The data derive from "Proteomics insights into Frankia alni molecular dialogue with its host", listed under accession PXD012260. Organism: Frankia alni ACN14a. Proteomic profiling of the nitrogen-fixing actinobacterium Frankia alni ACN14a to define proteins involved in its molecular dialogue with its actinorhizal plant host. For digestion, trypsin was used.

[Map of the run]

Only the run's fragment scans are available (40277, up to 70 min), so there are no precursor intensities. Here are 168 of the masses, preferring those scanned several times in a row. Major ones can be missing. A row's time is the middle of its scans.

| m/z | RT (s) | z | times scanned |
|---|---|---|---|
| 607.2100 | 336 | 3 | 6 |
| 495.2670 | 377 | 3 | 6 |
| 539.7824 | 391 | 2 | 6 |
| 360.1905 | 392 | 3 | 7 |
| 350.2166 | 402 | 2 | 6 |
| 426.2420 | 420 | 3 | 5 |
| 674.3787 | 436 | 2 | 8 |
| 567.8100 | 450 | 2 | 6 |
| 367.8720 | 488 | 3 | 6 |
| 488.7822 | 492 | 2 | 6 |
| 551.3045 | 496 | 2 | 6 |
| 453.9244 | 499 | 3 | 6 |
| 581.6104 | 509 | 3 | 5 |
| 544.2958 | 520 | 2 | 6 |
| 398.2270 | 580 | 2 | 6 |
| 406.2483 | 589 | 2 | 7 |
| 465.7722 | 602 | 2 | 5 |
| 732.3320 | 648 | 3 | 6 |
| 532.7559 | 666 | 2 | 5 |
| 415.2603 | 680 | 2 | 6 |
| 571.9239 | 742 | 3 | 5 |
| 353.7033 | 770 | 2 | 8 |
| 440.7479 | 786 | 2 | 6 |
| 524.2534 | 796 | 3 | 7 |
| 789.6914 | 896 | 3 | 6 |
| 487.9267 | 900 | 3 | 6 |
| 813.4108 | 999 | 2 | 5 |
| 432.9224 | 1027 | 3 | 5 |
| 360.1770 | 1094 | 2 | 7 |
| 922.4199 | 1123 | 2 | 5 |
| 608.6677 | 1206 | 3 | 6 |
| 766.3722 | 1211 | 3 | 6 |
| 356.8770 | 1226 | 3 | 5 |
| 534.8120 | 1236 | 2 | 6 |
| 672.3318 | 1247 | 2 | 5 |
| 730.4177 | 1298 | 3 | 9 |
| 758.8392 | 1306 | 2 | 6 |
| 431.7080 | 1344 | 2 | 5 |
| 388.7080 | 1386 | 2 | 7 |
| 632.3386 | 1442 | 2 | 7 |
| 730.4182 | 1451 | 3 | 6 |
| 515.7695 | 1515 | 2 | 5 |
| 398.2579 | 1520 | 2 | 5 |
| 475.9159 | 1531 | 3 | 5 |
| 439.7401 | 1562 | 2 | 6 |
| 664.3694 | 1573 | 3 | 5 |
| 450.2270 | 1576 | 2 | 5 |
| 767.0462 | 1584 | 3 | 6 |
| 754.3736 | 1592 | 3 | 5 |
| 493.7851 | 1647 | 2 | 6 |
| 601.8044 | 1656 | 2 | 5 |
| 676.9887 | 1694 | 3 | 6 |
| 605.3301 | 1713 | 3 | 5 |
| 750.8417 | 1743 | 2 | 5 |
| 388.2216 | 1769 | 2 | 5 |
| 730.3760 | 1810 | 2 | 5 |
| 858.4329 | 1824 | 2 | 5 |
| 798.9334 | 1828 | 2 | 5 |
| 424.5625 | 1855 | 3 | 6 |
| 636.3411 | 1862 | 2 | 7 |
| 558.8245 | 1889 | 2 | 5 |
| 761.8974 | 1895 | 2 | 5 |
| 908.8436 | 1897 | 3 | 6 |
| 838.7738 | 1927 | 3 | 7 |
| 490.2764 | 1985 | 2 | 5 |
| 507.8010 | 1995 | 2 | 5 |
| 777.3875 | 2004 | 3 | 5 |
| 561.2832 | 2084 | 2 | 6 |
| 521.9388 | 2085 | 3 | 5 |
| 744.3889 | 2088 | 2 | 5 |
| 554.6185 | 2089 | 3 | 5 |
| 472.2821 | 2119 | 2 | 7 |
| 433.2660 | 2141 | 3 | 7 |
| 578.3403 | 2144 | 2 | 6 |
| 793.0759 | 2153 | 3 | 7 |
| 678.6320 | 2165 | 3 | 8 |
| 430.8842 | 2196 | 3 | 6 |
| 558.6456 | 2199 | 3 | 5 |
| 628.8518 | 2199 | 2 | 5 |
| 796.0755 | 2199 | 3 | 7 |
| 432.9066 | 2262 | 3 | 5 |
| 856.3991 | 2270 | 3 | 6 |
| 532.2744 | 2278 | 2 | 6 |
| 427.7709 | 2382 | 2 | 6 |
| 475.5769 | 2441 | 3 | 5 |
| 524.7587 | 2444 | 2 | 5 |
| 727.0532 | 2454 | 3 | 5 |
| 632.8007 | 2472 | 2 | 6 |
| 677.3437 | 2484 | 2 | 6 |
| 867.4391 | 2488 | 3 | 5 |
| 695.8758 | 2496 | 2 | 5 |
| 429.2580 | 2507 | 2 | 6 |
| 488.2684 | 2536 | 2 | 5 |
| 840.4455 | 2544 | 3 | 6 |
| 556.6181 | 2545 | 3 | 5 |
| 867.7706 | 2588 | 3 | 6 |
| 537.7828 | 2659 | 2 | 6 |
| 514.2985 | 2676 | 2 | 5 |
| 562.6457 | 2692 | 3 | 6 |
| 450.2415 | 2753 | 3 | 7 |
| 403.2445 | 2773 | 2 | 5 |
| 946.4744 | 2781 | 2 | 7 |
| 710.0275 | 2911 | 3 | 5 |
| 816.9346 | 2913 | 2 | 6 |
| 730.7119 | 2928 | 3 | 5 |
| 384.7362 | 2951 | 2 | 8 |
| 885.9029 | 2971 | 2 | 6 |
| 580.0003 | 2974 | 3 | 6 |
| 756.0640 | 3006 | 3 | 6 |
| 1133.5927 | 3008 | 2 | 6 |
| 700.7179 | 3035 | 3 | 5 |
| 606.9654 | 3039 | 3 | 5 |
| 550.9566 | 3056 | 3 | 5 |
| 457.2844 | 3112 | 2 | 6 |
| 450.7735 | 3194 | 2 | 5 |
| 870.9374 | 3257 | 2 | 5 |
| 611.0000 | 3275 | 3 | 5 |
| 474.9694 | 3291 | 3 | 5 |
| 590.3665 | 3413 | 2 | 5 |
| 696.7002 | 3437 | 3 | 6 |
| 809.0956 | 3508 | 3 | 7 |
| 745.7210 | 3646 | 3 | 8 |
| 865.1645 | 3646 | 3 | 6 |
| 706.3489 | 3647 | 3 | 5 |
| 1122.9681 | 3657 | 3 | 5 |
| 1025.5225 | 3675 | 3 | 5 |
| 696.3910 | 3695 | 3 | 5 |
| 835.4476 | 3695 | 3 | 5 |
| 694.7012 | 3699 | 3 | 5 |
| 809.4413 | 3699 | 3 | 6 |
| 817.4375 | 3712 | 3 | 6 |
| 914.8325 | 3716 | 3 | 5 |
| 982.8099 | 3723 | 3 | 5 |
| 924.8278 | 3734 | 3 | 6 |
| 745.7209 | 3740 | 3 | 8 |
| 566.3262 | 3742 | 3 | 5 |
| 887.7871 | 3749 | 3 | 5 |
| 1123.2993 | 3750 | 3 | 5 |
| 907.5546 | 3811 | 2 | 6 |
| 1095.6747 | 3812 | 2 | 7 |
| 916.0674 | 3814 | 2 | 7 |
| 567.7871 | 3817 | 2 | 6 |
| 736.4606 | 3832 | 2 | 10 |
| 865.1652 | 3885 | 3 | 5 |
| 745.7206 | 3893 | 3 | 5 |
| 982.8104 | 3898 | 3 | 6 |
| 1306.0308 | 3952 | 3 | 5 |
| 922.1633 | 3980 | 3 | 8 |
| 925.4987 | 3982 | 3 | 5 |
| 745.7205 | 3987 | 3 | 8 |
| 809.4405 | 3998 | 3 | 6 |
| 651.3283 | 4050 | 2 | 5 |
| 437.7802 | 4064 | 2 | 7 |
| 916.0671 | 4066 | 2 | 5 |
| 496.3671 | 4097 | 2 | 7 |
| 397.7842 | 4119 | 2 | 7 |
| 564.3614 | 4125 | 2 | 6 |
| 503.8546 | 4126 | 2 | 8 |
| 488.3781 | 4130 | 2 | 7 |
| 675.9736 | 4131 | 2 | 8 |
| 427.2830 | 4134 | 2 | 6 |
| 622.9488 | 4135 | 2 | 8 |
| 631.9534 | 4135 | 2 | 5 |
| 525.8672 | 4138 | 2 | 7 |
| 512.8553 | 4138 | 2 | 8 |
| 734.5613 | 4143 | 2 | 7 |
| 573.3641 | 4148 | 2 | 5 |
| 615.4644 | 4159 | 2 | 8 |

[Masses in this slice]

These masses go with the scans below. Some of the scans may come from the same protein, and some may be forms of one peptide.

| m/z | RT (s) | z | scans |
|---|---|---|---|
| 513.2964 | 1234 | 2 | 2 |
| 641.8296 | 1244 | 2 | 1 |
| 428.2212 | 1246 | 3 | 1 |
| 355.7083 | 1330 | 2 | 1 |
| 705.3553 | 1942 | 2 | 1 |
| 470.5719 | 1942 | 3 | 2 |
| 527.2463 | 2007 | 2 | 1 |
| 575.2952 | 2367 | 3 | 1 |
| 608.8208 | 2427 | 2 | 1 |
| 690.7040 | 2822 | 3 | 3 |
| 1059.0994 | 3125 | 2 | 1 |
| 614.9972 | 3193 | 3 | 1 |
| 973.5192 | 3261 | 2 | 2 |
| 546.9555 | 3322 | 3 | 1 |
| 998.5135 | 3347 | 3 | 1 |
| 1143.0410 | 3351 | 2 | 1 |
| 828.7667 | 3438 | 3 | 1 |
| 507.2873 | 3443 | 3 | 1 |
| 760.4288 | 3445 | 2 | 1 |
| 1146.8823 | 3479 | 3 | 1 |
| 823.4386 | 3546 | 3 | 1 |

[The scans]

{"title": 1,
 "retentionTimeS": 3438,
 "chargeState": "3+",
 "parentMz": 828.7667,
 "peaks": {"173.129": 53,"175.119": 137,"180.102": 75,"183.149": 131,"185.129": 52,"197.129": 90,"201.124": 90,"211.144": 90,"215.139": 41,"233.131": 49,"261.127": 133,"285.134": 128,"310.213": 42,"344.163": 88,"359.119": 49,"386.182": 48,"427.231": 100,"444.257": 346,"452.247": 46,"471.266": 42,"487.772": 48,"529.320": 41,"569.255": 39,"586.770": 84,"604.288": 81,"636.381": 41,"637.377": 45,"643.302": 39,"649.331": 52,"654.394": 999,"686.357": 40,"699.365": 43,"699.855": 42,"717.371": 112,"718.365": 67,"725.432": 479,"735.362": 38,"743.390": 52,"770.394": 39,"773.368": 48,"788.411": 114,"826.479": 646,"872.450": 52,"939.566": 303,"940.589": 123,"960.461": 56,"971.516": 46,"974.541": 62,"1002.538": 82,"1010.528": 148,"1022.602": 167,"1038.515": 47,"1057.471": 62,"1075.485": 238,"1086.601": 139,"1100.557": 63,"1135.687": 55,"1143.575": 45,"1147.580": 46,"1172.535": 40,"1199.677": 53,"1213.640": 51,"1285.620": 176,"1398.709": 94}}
Leading candidate: FHTFALAGDDPLLM(ox)LTAPIPATR
Certainty: high
Could also be: n/a
Protein: 3-ketoacyl-CoA thiolase (Thiolase I, acetyl-CoA transferase) (fadA, Q0RG14)
What each peak is:
- y1, 175.119
- y4, 444.257
- y6, 654.394
- y7, 725.432
- y8, 826.479
- y9, 939.566
- y10, 1086.601
- y11, 1199.677
- b2, 285.134
- b3, 386.182
- b5, 604.288
- b6, 717.371
- b7, 788.411
- b9, 960.461
- b10, 1075.485
- b11, 1172.535
- b11++, 586.770
- b12, 1285.620
- b13, 1398.709
- b13++, 699.855
- b14++, 773.368
- y4-NH3, 427.231
- y6-H2O, 636.381
- y10-CH4SO, 1022.602
- y11-CH4SO, 1135.687
- b6-H2O, 699.365
- b7-H2O, 770.394
- b10-H2O, 1057.471
- internal-PL-CO, 183.149
- internal-AL, 185.129
- internal-LT-H2O, 197.129
- internal-PL, 211.144
- internal-LT, 215.139
- internal-LM(ox)-CO, 233.131
- internal-LM(ox), 261.127
- internal-AGDD, 359.119
- internal-PLLM(ox), 471.266

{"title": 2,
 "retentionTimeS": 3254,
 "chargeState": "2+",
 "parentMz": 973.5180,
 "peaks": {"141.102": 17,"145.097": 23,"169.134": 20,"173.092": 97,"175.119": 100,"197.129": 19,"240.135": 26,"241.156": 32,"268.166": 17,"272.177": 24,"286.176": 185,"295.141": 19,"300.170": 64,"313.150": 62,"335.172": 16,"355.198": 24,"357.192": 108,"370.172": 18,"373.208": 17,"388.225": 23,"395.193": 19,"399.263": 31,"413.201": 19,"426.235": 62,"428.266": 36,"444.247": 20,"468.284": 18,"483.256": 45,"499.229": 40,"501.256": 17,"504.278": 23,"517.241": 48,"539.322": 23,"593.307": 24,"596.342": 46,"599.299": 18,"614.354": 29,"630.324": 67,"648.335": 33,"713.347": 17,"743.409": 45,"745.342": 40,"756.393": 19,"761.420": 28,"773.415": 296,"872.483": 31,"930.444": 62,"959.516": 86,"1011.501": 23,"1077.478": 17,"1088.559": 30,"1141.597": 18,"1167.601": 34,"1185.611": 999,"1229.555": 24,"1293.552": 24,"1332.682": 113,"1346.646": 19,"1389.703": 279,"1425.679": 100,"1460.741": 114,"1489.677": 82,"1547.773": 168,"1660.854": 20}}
Leading candidate: TALLSAGFPESVPATTIDR
Certainty: high
Could also be: n/a
Protein: 3-ketoacyl-CoA thiolase (Thiolase I, acetyl-CoA transferase) (fadA, Q0RG14)
What each peak is:
- y1, 175.119
- y4, 504.278
- y7, 773.415
- y8, 872.483
- y9, 959.516
- y10, 1088.559
- y11, 1185.611
- y11++, 593.307
- y12, 1332.682
- y13, 1389.703
- y14, 1460.741
- y15, 1547.773
- y16, 1660.854
- b2, 173.092
- b3, 286.176
- b4, 399.263
- b7, 614.354
- b8, 761.420
- y7-NH3, 756.393
- y11-H2O, 1167.601
- b3-H2O, 268.166
- b5-H2O, 468.284
- b6-H2O, 539.322
- b7-H2O, 596.342
- b8-H2O, 743.409
- a2, 145.097
- internal-VP-CO, 169.134
- internal-VP, 197.129
- internal-SVPA, 355.198
- internal-PESV, 413.201

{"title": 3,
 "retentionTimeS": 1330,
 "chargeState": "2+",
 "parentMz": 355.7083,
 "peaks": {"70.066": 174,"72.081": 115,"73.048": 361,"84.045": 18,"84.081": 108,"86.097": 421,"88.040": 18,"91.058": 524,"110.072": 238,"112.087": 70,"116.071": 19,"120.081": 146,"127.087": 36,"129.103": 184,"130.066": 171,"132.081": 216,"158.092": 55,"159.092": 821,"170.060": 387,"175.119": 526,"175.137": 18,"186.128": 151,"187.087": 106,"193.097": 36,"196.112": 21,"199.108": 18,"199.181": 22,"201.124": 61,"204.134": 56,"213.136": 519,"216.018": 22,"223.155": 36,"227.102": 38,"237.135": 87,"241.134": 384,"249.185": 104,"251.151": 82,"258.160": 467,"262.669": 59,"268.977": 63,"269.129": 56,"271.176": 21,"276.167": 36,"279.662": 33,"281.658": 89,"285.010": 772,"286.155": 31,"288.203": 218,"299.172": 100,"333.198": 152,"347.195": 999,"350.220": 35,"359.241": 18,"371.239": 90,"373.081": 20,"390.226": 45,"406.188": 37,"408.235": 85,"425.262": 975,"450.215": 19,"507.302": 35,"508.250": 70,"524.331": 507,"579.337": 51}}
Leading candidate: not identified

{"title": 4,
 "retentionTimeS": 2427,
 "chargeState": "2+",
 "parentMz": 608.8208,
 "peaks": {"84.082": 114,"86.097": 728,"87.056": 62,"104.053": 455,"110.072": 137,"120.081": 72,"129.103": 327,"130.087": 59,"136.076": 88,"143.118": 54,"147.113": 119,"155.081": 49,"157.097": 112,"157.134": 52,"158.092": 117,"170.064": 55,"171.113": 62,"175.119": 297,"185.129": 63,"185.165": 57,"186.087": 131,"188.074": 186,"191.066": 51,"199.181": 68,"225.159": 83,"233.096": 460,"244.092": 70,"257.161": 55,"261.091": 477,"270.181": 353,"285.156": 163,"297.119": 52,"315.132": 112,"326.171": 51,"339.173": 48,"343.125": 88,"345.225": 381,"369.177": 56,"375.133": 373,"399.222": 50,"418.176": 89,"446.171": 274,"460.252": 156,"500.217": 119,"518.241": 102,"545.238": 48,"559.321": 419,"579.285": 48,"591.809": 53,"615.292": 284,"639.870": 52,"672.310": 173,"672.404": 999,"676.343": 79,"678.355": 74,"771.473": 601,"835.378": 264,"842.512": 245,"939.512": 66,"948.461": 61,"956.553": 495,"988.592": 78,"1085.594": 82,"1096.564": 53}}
Leading candidate: MENAVIVDAVR
Certainty: high
Could also be: n/a
Protein: 3-ketoacyl-CoA thiolase (Thiolase I, acetyl-CoA transferase) (fadA, Q0RG14)
What each peak is:
- y1, 175.119
- y3, 345.225
- y4, 460.252
- y5, 559.321
- y6, 672.404
- y7, 771.473
- y8, 842.512
- y9, 956.553
- y10, 1085.594
- b2, 261.091
- b3, 375.133
- b4, 446.171
- b5, 545.238
- y1-NH3, 158.092
- y2-NH3, 257.161
- a2, 233.096
- a4, 418.176
- internal-AV-CO, 143.118
- internal-AV, 171.113
- internal-NA, 186.087
- internal-EN, 244.092
- internal-NAV, 285.156
- internal-ENA-H2O, 297.119
- internal-ENA, 315.132
- internal-IVDA, 399.222
- immonium L/I, 86.097
- immonium N, 87.056
- immonium M, 104.053
Likely co-fragmented peptide: GVLLYGPPGC(cam)GK/2 at m/z 609.32, with y1 147.113, b2 157.097, b3 270.181, y5 518.241, y6 615.292, y7 672.310, y8 835.378, y9 948.461

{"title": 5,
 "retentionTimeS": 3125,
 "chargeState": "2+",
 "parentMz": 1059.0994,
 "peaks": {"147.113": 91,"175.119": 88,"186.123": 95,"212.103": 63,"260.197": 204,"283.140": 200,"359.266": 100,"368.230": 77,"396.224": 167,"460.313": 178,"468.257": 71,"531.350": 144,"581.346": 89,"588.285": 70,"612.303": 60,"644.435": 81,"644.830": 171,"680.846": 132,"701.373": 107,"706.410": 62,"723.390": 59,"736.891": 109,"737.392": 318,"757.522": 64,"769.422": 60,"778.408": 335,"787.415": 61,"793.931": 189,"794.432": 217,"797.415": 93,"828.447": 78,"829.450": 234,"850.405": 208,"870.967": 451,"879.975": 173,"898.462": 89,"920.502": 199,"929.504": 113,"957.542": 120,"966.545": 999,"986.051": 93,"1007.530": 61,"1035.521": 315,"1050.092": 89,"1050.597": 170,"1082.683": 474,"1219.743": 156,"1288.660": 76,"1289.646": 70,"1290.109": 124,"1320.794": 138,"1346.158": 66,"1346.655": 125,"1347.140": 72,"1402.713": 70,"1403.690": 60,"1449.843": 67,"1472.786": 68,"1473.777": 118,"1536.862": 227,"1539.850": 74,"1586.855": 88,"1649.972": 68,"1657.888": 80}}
Leading candidate: GKPGGALSETHPVELLATVLK
Certainty: high
Could also be: n/a
Protein: 3-ketoacyl-CoA thiolase (Thiolase I, acetyl-CoA transferase) (fadA, Q0RG14)
What each peak is:
- y1, 147.113
- y2, 260.197
- y3, 359.266
- y4, 460.313
- y5, 531.350
- y6, 644.435
- y7, 757.522
- y10, 1082.683
- y11, 1219.743
- y12, 1320.794
- y13, 1449.843
- y14, 1536.862
- y19++, 966.545
- b2, 186.123
- b6, 468.257
- b7, 581.346
- b9, 797.415
- b10, 898.462
- b11, 1035.521
- b14++, 680.846
- b15, 1473.777
- b15++, 737.392
- b16, 1586.855
- b16++, 793.931
- b17, 1657.888
- b17++, 829.450
- b18++, 879.975
- b19++, 929.504
- b20++, 986.051
- y19-H2O++, 957.542
- b18-H2O++, 870.967
- b19-H2O++, 920.502
- a9, 769.422
- a11, 1007.530
- precursor-H2O++, 1050.092
- precursor-NH3++, 1050.597
- internal-PGG, 212.103
- internal-PGGA, 283.140
- internal-PGGAL, 396.224
- b16++ isotope, 794.432

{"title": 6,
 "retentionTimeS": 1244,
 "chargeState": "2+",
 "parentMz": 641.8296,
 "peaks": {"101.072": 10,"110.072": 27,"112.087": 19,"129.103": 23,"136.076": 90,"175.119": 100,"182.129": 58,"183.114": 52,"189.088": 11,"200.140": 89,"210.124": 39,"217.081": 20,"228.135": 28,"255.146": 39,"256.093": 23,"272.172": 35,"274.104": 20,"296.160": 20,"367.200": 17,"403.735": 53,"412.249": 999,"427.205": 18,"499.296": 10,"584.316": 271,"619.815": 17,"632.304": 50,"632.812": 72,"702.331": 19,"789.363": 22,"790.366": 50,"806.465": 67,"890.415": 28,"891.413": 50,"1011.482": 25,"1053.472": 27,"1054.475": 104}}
Leading candidate: DTGADPARLNPR
Certainty: high
Could also be: n/a
Protein: 3-ketoacyl-CoA thiolase (Thiolase I, acetyl-CoA transferase) (fadA, Q0RG14)
What each peak is:
- y1, 175.119
- y2, 272.172
- y4, 499.296
- y7++, 412.249
- y11++, 584.316
- b2, 217.081
- b3, 274.104
- b10, 1011.482
- y2-NH3, 255.146
- y7-NH3, 806.465
- y7-NH3++, 403.735
- b3-H2O, 256.093
- a2, 189.088
- immonium R-NH3, 112.087
Likely co-fragmented peptide: QVYTSFQHDR/2 at m/z 640.81, with b2 228.135, y3 427.205, y5 702.331, y6 789.363, y7 890.415, y8 1053.472

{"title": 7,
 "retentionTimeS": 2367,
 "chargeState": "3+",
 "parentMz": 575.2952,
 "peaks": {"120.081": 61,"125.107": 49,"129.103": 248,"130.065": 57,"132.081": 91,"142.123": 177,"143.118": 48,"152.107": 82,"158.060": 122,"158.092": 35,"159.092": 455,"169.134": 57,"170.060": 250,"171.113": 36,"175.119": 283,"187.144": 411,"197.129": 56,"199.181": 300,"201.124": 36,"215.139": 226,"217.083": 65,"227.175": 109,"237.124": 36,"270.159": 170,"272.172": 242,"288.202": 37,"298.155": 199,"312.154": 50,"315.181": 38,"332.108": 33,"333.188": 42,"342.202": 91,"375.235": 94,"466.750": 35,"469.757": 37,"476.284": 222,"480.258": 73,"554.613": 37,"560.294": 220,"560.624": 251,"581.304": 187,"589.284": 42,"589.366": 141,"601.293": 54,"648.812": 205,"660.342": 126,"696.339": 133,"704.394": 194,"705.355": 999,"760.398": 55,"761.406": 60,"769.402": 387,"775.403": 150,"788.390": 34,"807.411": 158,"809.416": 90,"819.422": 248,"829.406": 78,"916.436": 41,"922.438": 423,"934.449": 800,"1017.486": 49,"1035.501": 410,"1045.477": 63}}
Leading candidate: WKISREDLDTFSAR
Certainty: high
Could also be: n/a
Protein: 3-ketoacyl-CoA thiolase (Thiolase I, acetyl-CoA transferase) (fadA, Q0RG14)
What each peak is:
- y1, 175.119
- y3, 333.188
- y4, 480.258
- y5, 581.304
- y6, 696.339
- y7, 809.416
- y11++, 648.812
- y12++, 705.355
- y13++, 769.402
- b2, 315.181
- b2++, 158.092
- y13-H2O++, 760.398
- b2-NH3, 298.155
- immonium F, 120.081
- immonium W, 159.092

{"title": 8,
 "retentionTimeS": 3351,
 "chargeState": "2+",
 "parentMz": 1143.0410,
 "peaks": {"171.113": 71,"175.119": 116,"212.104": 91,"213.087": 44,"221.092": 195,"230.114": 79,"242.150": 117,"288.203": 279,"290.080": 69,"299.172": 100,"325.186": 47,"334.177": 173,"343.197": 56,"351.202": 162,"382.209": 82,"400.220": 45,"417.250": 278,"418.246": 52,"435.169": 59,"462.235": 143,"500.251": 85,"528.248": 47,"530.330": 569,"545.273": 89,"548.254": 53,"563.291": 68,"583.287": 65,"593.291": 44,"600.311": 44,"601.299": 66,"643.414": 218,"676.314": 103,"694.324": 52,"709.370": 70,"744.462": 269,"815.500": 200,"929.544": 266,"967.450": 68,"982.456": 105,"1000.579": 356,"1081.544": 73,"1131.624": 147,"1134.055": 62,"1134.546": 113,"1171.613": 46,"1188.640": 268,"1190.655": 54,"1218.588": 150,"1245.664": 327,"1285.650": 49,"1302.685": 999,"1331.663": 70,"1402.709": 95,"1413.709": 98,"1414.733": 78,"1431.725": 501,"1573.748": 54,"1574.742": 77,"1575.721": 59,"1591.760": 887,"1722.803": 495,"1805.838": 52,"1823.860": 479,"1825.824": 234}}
Leading candidate: YGLQTMC(cam)EGGGMANATIIERL
Certainty: high
Could also be: n/a
Protein: 3-ketoacyl-CoA thiolase (Thiolase I, acetyl-CoA transferase) (fadA, Q0RG14)
What each peak is:
- y2, 288.203
- y3, 417.250
- y4, 530.330
- y5, 643.414
- y6, 744.462
- y7, 815.500
- y8, 929.544
- y9, 1000.579
- y10, 1131.624
- y11, 1188.640
- y12, 1245.664
- y13, 1302.685
- y14, 1431.725
- y15, 1591.760
- y16, 1722.803
- y17, 1823.860
- b2, 221.092
- b3, 334.177
- b4, 462.235
- b6, 694.324
- y3-NH3, 400.220
- y11-NH3, 1171.613
- y13-NH3, 1285.650
- y14-H2O, 1413.709
- y15-H2O, 1573.748
- y15-NH3, 1574.742
- y17-H2O, 1805.838
- y18-H2O++, 967.450
- b5-H2O, 545.273
- b6-H2O, 676.314
- internal-GL, 171.113
- internal-QT-H2O, 212.104
- internal-QT, 230.114
- internal-LQ, 242.150
- internal-C(cam)E, 290.080
- internal-GLQ, 299.172
- internal-LQT-H2O, 325.186
- internal-LQT, 343.197

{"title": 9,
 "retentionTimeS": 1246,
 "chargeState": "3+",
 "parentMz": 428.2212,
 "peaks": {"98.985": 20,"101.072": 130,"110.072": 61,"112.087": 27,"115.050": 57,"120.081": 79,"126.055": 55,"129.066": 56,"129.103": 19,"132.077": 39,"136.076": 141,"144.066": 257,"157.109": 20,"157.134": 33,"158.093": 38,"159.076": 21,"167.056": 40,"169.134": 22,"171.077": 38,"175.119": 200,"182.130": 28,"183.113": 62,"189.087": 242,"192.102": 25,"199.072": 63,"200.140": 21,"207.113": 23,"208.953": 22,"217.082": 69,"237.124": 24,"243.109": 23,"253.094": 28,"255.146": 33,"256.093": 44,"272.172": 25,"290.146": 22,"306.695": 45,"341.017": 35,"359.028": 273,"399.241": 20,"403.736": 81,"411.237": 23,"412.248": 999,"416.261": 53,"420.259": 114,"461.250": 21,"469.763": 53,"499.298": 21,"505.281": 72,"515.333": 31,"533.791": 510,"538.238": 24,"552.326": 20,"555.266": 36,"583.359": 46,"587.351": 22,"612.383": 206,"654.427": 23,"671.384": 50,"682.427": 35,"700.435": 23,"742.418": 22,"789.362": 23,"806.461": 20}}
The same neutral mass as scan 6, at another charge and at about the same time. Shared peaks include that scan's b2, y1, y2, y4 and y7++.
Leading candidate: DTGADPARLNPR
Certainty: high
Could also be: n/a
Protein: 3-ketoacyl-CoA thiolase (Thiolase I, acetyl-CoA transferase) (fadA, Q0RG14)
What each peak is:
- y1, 175.119
- y2, 272.172
- y4, 499.298
- y7++, 412.248
- y8++, 469.763
- y9++, 505.281
- y10++, 533.791
- b2, 217.082
- y1-H2O, 157.109
- y1-NH3, 158.093
- y2-NH3, 255.146
- y7-NH3, 806.461
- y7-NH3++, 403.736
- y8-NH3++, 461.250
- b2-H2O, 199.072
- b3-H2O, 256.093
- a2, 189.087
- internal-GA-CO, 101.072
- internal-GA, 129.066
- internal-TG, 159.076
- internal-PARLN, 552.326
- immonium R-NH3, 112.087

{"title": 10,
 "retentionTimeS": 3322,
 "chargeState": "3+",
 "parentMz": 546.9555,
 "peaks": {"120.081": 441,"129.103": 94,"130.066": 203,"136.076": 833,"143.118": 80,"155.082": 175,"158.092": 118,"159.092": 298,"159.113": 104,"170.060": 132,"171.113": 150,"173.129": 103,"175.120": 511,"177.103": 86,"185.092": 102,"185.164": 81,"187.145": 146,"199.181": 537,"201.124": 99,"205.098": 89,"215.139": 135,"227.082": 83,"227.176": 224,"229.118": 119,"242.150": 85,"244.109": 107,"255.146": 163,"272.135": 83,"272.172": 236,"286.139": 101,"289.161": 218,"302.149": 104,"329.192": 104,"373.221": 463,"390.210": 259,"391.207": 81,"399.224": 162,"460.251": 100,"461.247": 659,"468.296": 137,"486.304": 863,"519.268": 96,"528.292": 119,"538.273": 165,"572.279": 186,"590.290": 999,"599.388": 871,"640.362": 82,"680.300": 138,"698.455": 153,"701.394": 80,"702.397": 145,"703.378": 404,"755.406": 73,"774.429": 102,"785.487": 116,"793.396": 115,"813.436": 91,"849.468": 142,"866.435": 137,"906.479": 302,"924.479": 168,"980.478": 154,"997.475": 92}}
Leading candidate: LLTTMVNYLEATGGR
Certainty: high
Could also be: n/a
Protein: 3-ketoacyl-CoA thiolase (Thiolase I, acetyl-CoA transferase) (fadA, Q0RG14)
What each peak is:
- y1, 175.120
- y3, 289.161
- y4, 390.210
- y5, 461.247
- y6, 590.290
- y7, 703.378
- y8, 866.435
- y9, 980.478
- b2, 227.176
- y1-NH3, 158.092
- y3-NH3, 272.135
- y6-H2O, 572.279
- b7-H2O, 755.406
- a2, 199.181
- immonium Y, 136.076

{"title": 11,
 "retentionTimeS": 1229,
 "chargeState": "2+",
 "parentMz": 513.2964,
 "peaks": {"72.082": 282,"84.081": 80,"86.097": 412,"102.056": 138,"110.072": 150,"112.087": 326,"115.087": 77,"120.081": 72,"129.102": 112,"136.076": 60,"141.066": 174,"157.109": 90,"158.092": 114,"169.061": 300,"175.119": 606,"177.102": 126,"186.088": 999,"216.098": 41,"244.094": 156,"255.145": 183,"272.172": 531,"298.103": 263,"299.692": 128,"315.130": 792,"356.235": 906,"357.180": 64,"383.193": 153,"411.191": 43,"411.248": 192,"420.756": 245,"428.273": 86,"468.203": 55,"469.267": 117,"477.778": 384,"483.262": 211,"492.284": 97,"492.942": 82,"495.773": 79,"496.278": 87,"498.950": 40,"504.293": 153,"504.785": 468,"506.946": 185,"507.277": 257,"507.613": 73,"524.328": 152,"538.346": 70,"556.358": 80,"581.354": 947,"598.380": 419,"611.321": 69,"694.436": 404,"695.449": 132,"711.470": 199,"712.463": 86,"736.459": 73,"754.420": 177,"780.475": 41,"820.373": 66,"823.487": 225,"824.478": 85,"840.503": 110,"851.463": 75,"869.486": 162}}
Leading candidate: ANELGLRPR
Certainty: high
Could also be: n/a
Protein: 3-ketoacyl-CoA thiolase (Thiolase I, acetyl-CoA transferase) (fadA, Q0RG14)
What each peak is:
- y1, 175.119
- y2, 272.172
- y3, 428.273
- y5, 598.380
- y5++, 299.692
- y6++, 356.235
- y7, 840.503
- y7++, 420.756
- y8++, 477.778
- b2, 186.088
- b3, 315.130
- b7, 754.420
- y1-H2O, 157.109
- y2-NH3, 255.145
- y3-NH3, 411.248
- y4-NH3, 524.328
- y5-NH3, 581.354
- y6-NH3, 694.436
- y7-NH3, 823.487
- y8-NH3++, 469.267
- b2-NH3, 169.061
- b3-NH3, 298.103
- b4-NH3, 411.191
- a2, 158.092
- precursor-H2O++, 504.293
- precursor-NH3++, 504.785
- internal-NE-CO, 216.098
- internal-NE, 244.094
- internal-NEL, 357.180
- immonium L/I, 86.097
- immonium E, 102.056
- immonium R-NH3, 112.087

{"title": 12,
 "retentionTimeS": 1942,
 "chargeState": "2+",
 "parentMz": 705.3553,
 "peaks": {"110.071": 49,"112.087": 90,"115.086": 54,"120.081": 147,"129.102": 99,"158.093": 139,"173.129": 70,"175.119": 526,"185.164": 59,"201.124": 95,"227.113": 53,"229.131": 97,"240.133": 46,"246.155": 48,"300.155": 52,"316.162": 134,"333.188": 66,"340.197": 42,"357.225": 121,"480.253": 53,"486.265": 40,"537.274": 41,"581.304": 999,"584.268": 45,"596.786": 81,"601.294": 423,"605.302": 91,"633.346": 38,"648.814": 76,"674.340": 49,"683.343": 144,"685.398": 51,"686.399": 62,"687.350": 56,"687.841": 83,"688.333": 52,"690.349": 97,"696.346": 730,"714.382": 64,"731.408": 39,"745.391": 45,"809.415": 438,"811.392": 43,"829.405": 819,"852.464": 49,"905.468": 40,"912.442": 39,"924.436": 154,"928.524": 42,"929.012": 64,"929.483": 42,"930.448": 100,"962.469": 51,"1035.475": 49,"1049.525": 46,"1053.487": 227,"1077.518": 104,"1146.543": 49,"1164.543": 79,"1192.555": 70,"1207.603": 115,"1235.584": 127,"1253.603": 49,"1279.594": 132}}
Against scan 7, the neutral mass is about 314.17 Da lighter. Shared peaks include scan 7's y1, y3, y4, y5, y7 and y11++.
Leading candidate: ISREDLDTFSAR
Certainty: high
Could also be: n/a
Protein: 3-ketoacyl-CoA thiolase (Thiolase I, acetyl-CoA transferase) (fadA, Q0RG14)
What each peak is:
- y1, 175.119
- y2, 246.155
- y3, 333.188
- y4, 480.253
- y5, 581.304
- y7, 809.415
- y8, 924.436
- y9, 1053.487
- y10++, 605.302
- y11++, 648.814
- b2, 201.124
- b3, 357.225
- b4, 486.265
- b5, 601.294
- b6, 714.382
- b7, 829.405
- b8, 930.448
- b9, 1077.518
- b10, 1164.543
- b11, 1235.584
- y1-NH3, 158.093
- y2-NH3, 229.131
- y3-NH3, 316.162
- y9-H2O, 1035.475
- y10-NH3, 1192.555
- y10-NH3++, 596.786
- y11-NH3, 1279.594
- b3-NH3, 340.197
- b5-NH3, 584.268
- b7-H2O, 811.392
- b8-H2O, 912.442
- b10-H2O, 1146.543
- a2, 173.129
- a9, 1049.525
- a11, 1207.603
- precursor-H2O++, 696.346
- immonium R-NH3, 112.087
- immonium F, 120.081

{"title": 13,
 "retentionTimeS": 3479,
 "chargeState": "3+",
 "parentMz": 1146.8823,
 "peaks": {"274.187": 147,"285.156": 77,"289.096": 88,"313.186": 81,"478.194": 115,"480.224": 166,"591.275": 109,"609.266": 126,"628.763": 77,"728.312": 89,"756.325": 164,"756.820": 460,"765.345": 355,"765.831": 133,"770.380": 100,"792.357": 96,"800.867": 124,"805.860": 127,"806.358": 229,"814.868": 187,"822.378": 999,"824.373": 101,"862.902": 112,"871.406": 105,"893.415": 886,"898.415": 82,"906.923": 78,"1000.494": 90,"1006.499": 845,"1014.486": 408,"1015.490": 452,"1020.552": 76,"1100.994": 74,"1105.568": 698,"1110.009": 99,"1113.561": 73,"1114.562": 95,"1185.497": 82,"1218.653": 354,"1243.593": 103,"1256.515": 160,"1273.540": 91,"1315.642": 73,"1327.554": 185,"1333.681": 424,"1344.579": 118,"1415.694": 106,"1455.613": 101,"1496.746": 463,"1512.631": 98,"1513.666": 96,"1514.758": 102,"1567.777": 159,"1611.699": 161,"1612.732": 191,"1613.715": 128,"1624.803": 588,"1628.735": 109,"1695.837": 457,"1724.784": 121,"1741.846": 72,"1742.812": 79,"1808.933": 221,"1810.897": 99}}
Leading candidate: QC(cam)GSSQQAAHFAAQGVIAGAYDIVIAGGVESMSR isolated at M+2
Certainty: high
Could also be: n/a
Protein: 3-ketoacyl-CoA thiolase (Thiolase I, acetyl-CoA transferase) (fadA, Q0RG14)
What each peak is:
- y4, 480.224
- y5, 609.266
- y8, 822.378
- y9, 893.415
- y10, 1006.499
- y11, 1105.568
- y12, 1218.653
- y13, 1333.681
- y14, 1496.746
- y15, 1567.777
- y16, 1624.803
- y17, 1695.837
- y18, 1808.933
- b2, 289.096
- b12, 1273.540
- b13, 1344.579
- b16, 1628.735
- b16++, 814.868
- b17++, 871.406
- b18++, 906.923
- b22++, 1110.009
- b12-NH3, 1256.515
- b12-NH3++, 628.763
- b13-NH3, 1327.554
- b14-NH3, 1455.613
- b14-NH3++, 728.312
- b15-NH3, 1512.631
- b15-H2O++, 756.325
- b15-NH3++, 756.820
- b16-NH3, 1611.699
- b16-H2O++, 805.860
- b16-NH3++, 806.358
- b17-NH3, 1724.784
- b17-NH3++, 862.902
- b18-NH3++, 898.415
- b22-H2O++, 1100.994
- internal-QGV, 285.156
- internal-IAGA, 313.186

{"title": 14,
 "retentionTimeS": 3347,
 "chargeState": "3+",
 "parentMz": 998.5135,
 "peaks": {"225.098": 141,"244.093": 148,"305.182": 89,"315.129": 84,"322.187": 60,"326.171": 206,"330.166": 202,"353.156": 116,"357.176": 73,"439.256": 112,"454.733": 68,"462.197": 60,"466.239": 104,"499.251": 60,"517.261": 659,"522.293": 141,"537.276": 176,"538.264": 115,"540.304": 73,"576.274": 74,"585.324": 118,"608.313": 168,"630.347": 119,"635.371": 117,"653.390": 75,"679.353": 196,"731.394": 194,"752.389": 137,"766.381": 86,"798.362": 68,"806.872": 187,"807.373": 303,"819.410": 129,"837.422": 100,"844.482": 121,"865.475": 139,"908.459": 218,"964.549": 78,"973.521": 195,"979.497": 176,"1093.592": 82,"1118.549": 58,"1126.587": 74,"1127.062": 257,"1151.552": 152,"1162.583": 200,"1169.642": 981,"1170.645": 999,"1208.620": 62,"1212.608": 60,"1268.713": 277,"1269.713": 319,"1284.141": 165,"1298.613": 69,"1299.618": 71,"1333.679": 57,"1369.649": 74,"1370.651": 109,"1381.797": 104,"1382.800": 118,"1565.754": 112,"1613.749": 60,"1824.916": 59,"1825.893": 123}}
Leading candidate: SHQLAAASAAAGDFANEIVPVEITLPDGTK
Certainty: high
Could also be: n/a
Protein: 3-ketoacyl-CoA thiolase (Thiolase I, acetyl-CoA transferase) (fadA, Q0RG14)
What each peak is:
- y3, 305.182
- y5, 517.261
- y6, 630.347
- y7, 731.394
- y8, 844.482
- y9, 973.521
- y11, 1169.642
- y11++, 585.324
- y12, 1268.713
- y13, 1381.797
- b2, 225.098
- b3, 353.156
- b4, 466.239
- b5, 537.276
- b6, 608.313
- b7, 679.353
- b8, 766.381
- b9, 837.422
- b10, 908.459
- b10++, 454.733
- b11, 979.497
- b13, 1151.552
- b13++, 576.274
- b14, 1298.613
- b15, 1369.649
- b17++, 806.872
- y5-H2O, 499.251
- b9-H2O, 819.410
- b17-NH3++, 798.362
- internal-NE, 244.093
- internal-ANE, 315.129
- internal-PVE, 326.171
- internal-NEI, 357.176
- internal-EIVP, 439.256
- internal-FANE, 462.197
- internal-PVEIT, 540.304
- internal-PVEITL, 653.390
- b17++ isotope, 807.373
- y11 isotope, 1170.645
- y12 isotope, 1269.713
- b14 isotope, 1299.618
- b15 isotope, 1370.651
- y13 isotope, 1382.800
Likely co-fragmented peptide: TVEVGSVAPDFSLKDQNNEVITLSEFR/3 at m/z 998.84, with y2 322.187, b3 330.166, y4 538.264, y6 752.389, y7 865.475, y8 964.549, y9 1093.592

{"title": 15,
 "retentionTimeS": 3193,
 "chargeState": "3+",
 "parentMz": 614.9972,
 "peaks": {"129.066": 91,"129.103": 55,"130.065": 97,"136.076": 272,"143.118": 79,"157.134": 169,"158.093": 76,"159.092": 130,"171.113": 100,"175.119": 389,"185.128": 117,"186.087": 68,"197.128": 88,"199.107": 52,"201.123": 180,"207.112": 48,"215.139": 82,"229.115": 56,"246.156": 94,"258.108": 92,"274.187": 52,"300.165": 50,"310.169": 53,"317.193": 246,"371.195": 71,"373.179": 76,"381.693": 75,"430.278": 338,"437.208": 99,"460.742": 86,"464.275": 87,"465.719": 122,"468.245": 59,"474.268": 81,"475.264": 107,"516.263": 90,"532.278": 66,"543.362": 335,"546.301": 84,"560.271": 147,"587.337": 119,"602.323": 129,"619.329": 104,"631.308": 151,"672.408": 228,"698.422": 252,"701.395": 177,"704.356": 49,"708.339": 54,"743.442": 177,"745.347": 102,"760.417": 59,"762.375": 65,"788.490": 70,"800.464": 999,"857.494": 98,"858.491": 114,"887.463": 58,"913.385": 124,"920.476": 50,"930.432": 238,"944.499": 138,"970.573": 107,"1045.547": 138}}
Leading candidate: YPEGLANQGIGAELIAAR
Certainty: high
Could also be: n/a
Protein: 3-ketoacyl-CoA thiolase (Thiolase I, acetyl-CoA transferase) (fadA, Q0RG14)
What each peak is:
- y1, 175.119
- y2, 246.156
- y3, 317.193
- y4, 430.278
- y5, 543.362
- y6, 672.408
- y7, 743.442
- y8, 800.464
- y10, 970.573
- b5, 560.271
- b6, 631.308
- b7, 745.347
- b9, 930.432
- y1-NH3, 158.093
- y3-NH3, 300.165
- a5, 532.278
- internal-GA, 129.066
- internal-GL-CO, 143.118
- internal-LA-CO, 157.134
- internal-GL, 171.113
- internal-LA, 185.128
- internal-AN, 186.087
- internal-GAE, 258.108
- internal-EGLA, 371.195
- internal-PEGLA, 468.245
- immonium Y, 136.076

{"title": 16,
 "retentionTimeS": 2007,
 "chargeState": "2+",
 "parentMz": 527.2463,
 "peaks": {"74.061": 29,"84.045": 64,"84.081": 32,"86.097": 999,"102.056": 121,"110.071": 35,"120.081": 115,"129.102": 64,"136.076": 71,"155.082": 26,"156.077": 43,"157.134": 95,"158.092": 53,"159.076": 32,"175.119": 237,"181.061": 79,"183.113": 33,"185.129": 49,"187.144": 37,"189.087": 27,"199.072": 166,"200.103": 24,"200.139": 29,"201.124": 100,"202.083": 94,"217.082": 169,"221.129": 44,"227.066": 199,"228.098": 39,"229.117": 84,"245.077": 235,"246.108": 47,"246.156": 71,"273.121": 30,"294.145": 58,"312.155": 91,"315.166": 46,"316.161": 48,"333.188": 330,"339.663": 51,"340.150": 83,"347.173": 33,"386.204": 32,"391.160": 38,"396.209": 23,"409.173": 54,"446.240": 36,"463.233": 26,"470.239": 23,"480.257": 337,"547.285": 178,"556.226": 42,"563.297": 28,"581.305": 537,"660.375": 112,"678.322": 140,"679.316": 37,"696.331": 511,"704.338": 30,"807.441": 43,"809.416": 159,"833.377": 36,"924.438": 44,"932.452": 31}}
Relative to scan 12, the neutral mass is about 356.22 Da lighter. Shared peaks include that scan's y1, y2, y3, y4, y5, y7 and y8. Shifted by that mass: that scan's b5 to 245.077 (b2 here).
Leading candidate: EDLDTFSAR
Certainty: high
Could also be: n/a
Protein: 3-ketoacyl-CoA thiolase (Thiolase I, acetyl-CoA transferase) (fadA, Q0RG14)
What each peak is:
- y1, 175.119
- y2, 246.156
- y3, 333.188
- y4, 480.257
- y5, 581.305
- y6, 696.331
- y7, 809.416
- y8, 924.438
- b2, 245.077
- y1-NH3, 158.092
- y3-NH3, 316.161
- y4-NH3, 463.233
- y5-H2O, 563.297
- y6-H2O, 678.322
- y6-H2O++, 339.663
- y7-H2O++, 396.209
- b2-H2O, 227.066
- b3-H2O, 340.150
- b5-H2O, 556.226
- a1, 102.056
- a2, 217.082
- internal-SA, 159.076
- internal-DL-CO, 201.124
- internal-DL, 229.117
- immonium T, 74.061
- immonium E-H2O, 84.045
- immonium L/I, 86.097
- immonium F, 120.081

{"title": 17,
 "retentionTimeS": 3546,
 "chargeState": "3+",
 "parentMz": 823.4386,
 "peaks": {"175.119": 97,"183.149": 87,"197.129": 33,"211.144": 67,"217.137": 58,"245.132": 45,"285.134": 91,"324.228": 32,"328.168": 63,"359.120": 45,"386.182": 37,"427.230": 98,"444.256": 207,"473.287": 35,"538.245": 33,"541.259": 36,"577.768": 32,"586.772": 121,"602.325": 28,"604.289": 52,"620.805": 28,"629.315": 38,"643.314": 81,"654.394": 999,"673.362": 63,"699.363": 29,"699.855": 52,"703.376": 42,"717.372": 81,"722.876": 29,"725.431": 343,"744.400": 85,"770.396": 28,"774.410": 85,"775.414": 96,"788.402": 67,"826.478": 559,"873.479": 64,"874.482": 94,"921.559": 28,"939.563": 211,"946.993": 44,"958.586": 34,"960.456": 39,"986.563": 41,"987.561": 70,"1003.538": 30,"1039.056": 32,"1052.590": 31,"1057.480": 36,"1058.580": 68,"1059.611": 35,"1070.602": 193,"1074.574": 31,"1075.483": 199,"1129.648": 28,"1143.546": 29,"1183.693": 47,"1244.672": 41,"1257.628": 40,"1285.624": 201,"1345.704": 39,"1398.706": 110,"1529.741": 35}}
Against scan 1, this peptide measures about 15.98 Da lighter. Shared peaks include scan 1's b13, b13++, y1, y4, y6, y7, y8 and y9. Moved by the same mass: that scan's y10 to 1070.602, y11 to 1183.693.
Leading candidate: FHTFALAGDDPLLMLTAPIPATR
Certainty: high
Could also be: n/a
Protein: 3-ketoacyl-CoA thiolase (Thiolase I, acetyl-CoA transferase) (fadA, Q0RG14)
What each peak is:
- y1, 175.119
- y4, 444.256
- y6, 654.394
- y7, 725.431
- y8, 826.478
- y9, 939.563
- y10, 1070.602
- y11, 1183.693
- y22+++, 774.410
- b2, 285.134
- b3, 386.182
- b5, 604.289
- b6, 717.372
- b7, 788.402
- b9, 960.456
- b10, 1075.483
- b10++, 538.245
- b11++, 586.772
- b12, 1285.624
- b12++, 643.314
- b13, 1398.706
- b13++, 699.855
- b14, 1529.741
- y4-NH3, 427.230
- y9-H2O, 921.559
- y10-H2O, 1052.590
- b6-H2O, 699.363
- b7-H2O, 770.396
- b10-H2O, 1057.480
- b11-H2O++, 577.768
- a12, 1257.628
- internal-PL-CO, 183.149
- internal-PL, 211.144
- internal-LM-CO, 217.137
- internal-LM, 245.132
- internal-PLL, 324.228
- internal-AGDD, 359.120

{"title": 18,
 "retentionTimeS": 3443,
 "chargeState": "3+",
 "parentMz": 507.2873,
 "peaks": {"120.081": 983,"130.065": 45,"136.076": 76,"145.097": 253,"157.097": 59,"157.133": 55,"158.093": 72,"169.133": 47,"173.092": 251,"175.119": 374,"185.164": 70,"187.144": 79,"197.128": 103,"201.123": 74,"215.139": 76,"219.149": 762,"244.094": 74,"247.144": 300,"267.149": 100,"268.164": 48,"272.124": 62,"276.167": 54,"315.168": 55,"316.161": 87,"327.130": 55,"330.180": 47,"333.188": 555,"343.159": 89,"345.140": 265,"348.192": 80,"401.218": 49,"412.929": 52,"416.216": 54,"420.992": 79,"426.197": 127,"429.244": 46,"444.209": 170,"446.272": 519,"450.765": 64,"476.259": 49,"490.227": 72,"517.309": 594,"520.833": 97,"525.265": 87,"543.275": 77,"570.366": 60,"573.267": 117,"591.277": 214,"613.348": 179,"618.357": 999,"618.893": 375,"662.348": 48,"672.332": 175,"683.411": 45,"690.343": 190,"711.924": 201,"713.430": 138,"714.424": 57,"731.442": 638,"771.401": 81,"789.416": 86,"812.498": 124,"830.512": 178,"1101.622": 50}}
Leading candidate: FVTAGDVVLTALGTR
Certainty: high
Could also be: n/a
Protein: Cupin type-2 domain-containing protein (FRAAL4643, Q0RGV1)
What each peak is:
- y1, 175.119
- y2, 276.167
- y3, 333.188
- y4, 446.272
- y5, 517.309
- y6, 618.357
- y7, 731.442
- y8, 830.512
- y11, 1101.622
- b2, 247.144
- b3, 348.192
- b6, 591.277
- b7, 690.343
- b8, 789.416
- y1-NH3, 158.093
- y3-NH3, 316.161
- y4-NH3, 429.244
- y7-H2O, 713.430
- y8-H2O, 812.498
- b3-H2O, 330.180
- b4-H2O, 401.218
- b6-H2O, 573.267
- b7-H2O, 672.332
- b8-H2O, 771.401
- a2, 219.149
- a7, 662.348
- internal-TA-CO, 145.097
- internal-TA, 173.092
- internal-LT-CO, 187.144
- internal-LT-H2O, 197.128
- internal-VT, 201.123
- internal-LT, 215.139
- internal-AGD, 244.094
- internal-GDV, 272.124
- internal-AGDV, 343.159
- internal-TAGD, 345.140
- immonium F, 120.081

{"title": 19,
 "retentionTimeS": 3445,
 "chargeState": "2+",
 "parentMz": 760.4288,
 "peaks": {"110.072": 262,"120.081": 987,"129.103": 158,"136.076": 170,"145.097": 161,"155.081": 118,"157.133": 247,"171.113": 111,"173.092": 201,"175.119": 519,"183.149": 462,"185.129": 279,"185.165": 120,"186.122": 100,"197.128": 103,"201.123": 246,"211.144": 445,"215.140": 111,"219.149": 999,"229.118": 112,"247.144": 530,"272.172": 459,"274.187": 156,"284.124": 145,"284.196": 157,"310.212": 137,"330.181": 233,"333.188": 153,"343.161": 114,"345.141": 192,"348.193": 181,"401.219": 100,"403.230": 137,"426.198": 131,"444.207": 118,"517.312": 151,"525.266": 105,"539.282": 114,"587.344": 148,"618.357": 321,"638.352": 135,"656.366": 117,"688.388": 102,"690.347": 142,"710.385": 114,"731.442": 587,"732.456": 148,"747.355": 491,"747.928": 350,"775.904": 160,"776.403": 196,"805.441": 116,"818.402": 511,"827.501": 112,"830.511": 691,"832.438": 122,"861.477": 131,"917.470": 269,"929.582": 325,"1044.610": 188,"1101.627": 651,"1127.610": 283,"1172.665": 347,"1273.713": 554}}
Same neutral mass as scan 18, at another charge and at about the same time. The peaks in common include scan 18's b7, y1, y3, y5, y6, y7, y8 and y11.
Leading candidate: FVTAGDVVLTALGTR
Certainty: high
Could also be: n/a
Protein: Cupin type-2 domain-containing protein (FRAAL4643, Q0RGV1)
What each peak is:
- y1, 175.119
- y3, 333.188
- y5, 517.312
- y6, 618.357
- y7, 731.442
- y8, 830.511
- y9, 929.582
- y10, 1044.610
- y11, 1101.627
- y12, 1172.665
- y13, 1273.713
- b2, 247.144
- b3, 348.193
- b7, 690.347
- b3-H2O, 330.181
- b4-H2O, 401.219
- a2, 219.149
- internal-TA-CO, 145.097
- internal-TA-H2O, 155.081
- internal-AL-CO, 157.133
- internal-LG, 171.113
- internal-TA, 173.092
- internal-AL, 185.129
- internal-LT-H2O, 197.128
- internal-VT, 201.123
- internal-LT, 215.140
- internal-TAGD, 345.141
- immonium F, 120.081
Likely co-fragmented peptide: VGADLTVIGPEVPLVAGATDEVR/3 at m/z 760.08, with y2 274.187, b4 343.161, y3 403.230, b7 656.366, y8 818.402, y9 917.470, y11 1127.610

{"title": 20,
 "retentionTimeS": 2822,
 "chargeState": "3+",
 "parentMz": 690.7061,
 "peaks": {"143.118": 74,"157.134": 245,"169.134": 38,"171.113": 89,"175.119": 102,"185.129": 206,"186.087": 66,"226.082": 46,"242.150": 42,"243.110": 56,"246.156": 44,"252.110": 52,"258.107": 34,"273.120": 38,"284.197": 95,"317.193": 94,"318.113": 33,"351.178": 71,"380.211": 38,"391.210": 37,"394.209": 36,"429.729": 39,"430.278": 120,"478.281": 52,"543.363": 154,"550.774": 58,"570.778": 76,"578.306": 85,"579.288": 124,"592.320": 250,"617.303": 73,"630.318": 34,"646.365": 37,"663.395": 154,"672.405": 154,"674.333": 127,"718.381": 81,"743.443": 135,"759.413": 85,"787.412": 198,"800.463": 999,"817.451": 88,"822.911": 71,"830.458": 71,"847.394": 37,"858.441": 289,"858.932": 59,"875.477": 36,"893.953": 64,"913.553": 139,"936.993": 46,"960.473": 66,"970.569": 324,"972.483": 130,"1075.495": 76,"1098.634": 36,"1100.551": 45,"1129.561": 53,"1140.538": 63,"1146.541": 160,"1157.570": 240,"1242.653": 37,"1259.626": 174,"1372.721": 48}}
Relative to scan 15, the neutral mass is about 227.13 Da heavier. Shared peaks include scan 15's y2, y3, y4, y5, y6, y7, y8 and y10. Moved by the same mass: scan 15's b5 to 787.412 (b7 here), b6 to 858.441 (b8 here), b7 to 972.483 (b9 here), b9 to 1157.570 (b11 here).
Leading candidate: ARYPEGLANQGIGAELIAAR
Certainty: high
Could also be: n/a
Protein: 3-ketoacyl-CoA thiolase (Thiolase I, acetyl-CoA transferase) (fadA, Q0RG14)
What each peak is:
- y1, 175.119
- y2, 246.156
- y3, 317.193
- y4, 430.278
- y5, 543.363
- y6, 672.405
- y7, 743.443
- y8, 800.463
- y9, 913.553
- y10, 970.569
- y11, 1098.634
- b3, 391.210
- b5, 617.303
- b6, 674.333
- b7, 787.412
- b7++, 394.209
- b8, 858.441
- b8++, 429.729
- b9, 972.483
- b10, 1100.551
- b10++, 550.774
- b11, 1157.570
- b11++, 579.288
- b11-NH3, 1140.538
- b11-NH3++, 570.778
- a7, 759.413
- a8, 830.458
- internal-GL-CO, 143.118
- internal-GL, 171.113
- internal-AN, 186.087
- internal-GLA, 242.150
- internal-NQ, 243.110
- internal-GAE, 258.107
Likely co-fragmented peptide: AIVAAGGSAIIADLNDERGEK/3 at m/z 690.70, with b2 185.129, b3 284.197, y7 847.394, y8 960.473, y10 1146.541, y11 1259.626

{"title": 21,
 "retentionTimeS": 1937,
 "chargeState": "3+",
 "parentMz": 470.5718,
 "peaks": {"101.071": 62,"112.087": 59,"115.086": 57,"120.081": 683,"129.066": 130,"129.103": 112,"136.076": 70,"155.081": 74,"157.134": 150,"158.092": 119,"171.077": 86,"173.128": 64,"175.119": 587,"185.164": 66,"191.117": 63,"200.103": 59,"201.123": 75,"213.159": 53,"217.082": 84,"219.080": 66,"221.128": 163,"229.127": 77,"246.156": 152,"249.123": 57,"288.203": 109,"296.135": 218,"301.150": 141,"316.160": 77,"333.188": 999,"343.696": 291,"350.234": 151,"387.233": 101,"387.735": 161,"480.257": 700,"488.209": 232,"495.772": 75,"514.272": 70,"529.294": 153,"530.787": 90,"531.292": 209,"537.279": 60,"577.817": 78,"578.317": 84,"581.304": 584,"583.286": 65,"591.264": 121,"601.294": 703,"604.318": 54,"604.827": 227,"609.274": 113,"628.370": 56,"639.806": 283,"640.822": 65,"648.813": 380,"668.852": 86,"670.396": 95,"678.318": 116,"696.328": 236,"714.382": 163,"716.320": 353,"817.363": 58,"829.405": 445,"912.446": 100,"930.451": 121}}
The same neutral mass as scan 12, at another charge and at about the same time. Recurring here: that scan's b7, b8, y1, y2, y3, y4, y5 and y11++.
Leading candidate: ISREDLDTFSAR
Certainty: high
Could also be: n/a
Protein: 3-ketoacyl-CoA thiolase (Thiolase I, acetyl-CoA transferase) (fadA, Q0RG14)
What each peak is:
- y1, 175.119
- y2, 246.156
- y3, 333.188
- y4, 480.257
- y5, 581.304
- y6, 696.328
- y11++, 648.813
- b2, 201.123
- b5, 601.294
- b5++, 301.150
- b6, 714.382
- b7, 829.405
- b8, 930.451
- y1-NH3, 158.092
- y2-NH3, 229.127
- y3-NH3, 316.160
- y6-H2O, 678.318
- y11-H2O++, 639.806
- b5-H2O, 583.286
- b8-H2O, 912.446
- a2, 173.128
- internal-DT, 217.082
- internal-TF-CO, 221.128
- internal-TF, 249.123
- internal-SRED, 488.209
- immonium R-NH3, 112.087
- immonium F, 120.081

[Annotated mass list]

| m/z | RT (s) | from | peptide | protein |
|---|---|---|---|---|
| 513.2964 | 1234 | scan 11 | ANELGLRPR | fadA |
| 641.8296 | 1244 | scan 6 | DTGADPARLNPR | fadA |
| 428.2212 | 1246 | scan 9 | DTGADPARLNPR | fadA |
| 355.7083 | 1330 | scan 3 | unlabelled | - |
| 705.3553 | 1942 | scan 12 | ISREDLDTFSAR | fadA |
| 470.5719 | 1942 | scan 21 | ISREDLDTFSAR | fadA |
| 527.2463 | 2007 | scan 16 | EDLDTFSAR | fadA |
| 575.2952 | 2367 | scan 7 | WKISREDLDTFSAR | fadA |
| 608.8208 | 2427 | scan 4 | MENAVIVDAVR | fadA |
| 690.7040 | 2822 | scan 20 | ARYPEGLANQGIGAELIAAR | fadA |
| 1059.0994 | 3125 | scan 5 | GKPGGALSETHPVELLATVLK | fadA |
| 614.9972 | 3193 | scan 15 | YPEGLANQGIGAELIAAR | fadA |
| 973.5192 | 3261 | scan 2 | TALLSAGFPESVPATTIDR | fadA |
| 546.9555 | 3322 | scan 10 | LLTTMVNYLEATGGR | fadA |
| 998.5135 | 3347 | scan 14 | SHQLAAASAAAGDFANEIVPVEITLPDGTK | fadA |
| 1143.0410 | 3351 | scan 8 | YGLQTMC(cam)EGGGMANATIIERL | fadA |
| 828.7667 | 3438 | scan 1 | FHTFALAGDDPLLM(ox)LTAPIPATR | fadA |
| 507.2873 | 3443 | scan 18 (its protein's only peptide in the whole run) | FVTAGDVVLTALGTR | Cupin type-2 domain-containing protein (Q0RGV1) (rests on one peptide) |
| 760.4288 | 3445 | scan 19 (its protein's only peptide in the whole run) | FVTAGDVVLTALGTR | Cupin type-2 domain-containing protein (Q0RGV1) (rests on one peptide) |
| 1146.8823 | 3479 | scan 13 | QC(cam)GSSQQAAHFAAQGVIAGAYDIVIAGGVESMSR isolated at M+2 | fadA |
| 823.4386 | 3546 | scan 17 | FHTFALAGDDPLLMLTAPIPATR | fadA |

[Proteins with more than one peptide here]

- Scans 1, 2, 4, 5, 6, 7, 8, 9, 10, 11, 12, 13, 14, 15, 16, 17, 20 and 21: 15 peptides of 3-ketoacyl-CoA thiolase (Thiolase I, acetyl-CoA transferase) (fadA, Q0RG14). These scans cover residues 1-11, 17-37, 71-123, 142-205, 269-277, 280-302, 334-345 and 362-397 of its 397 residues.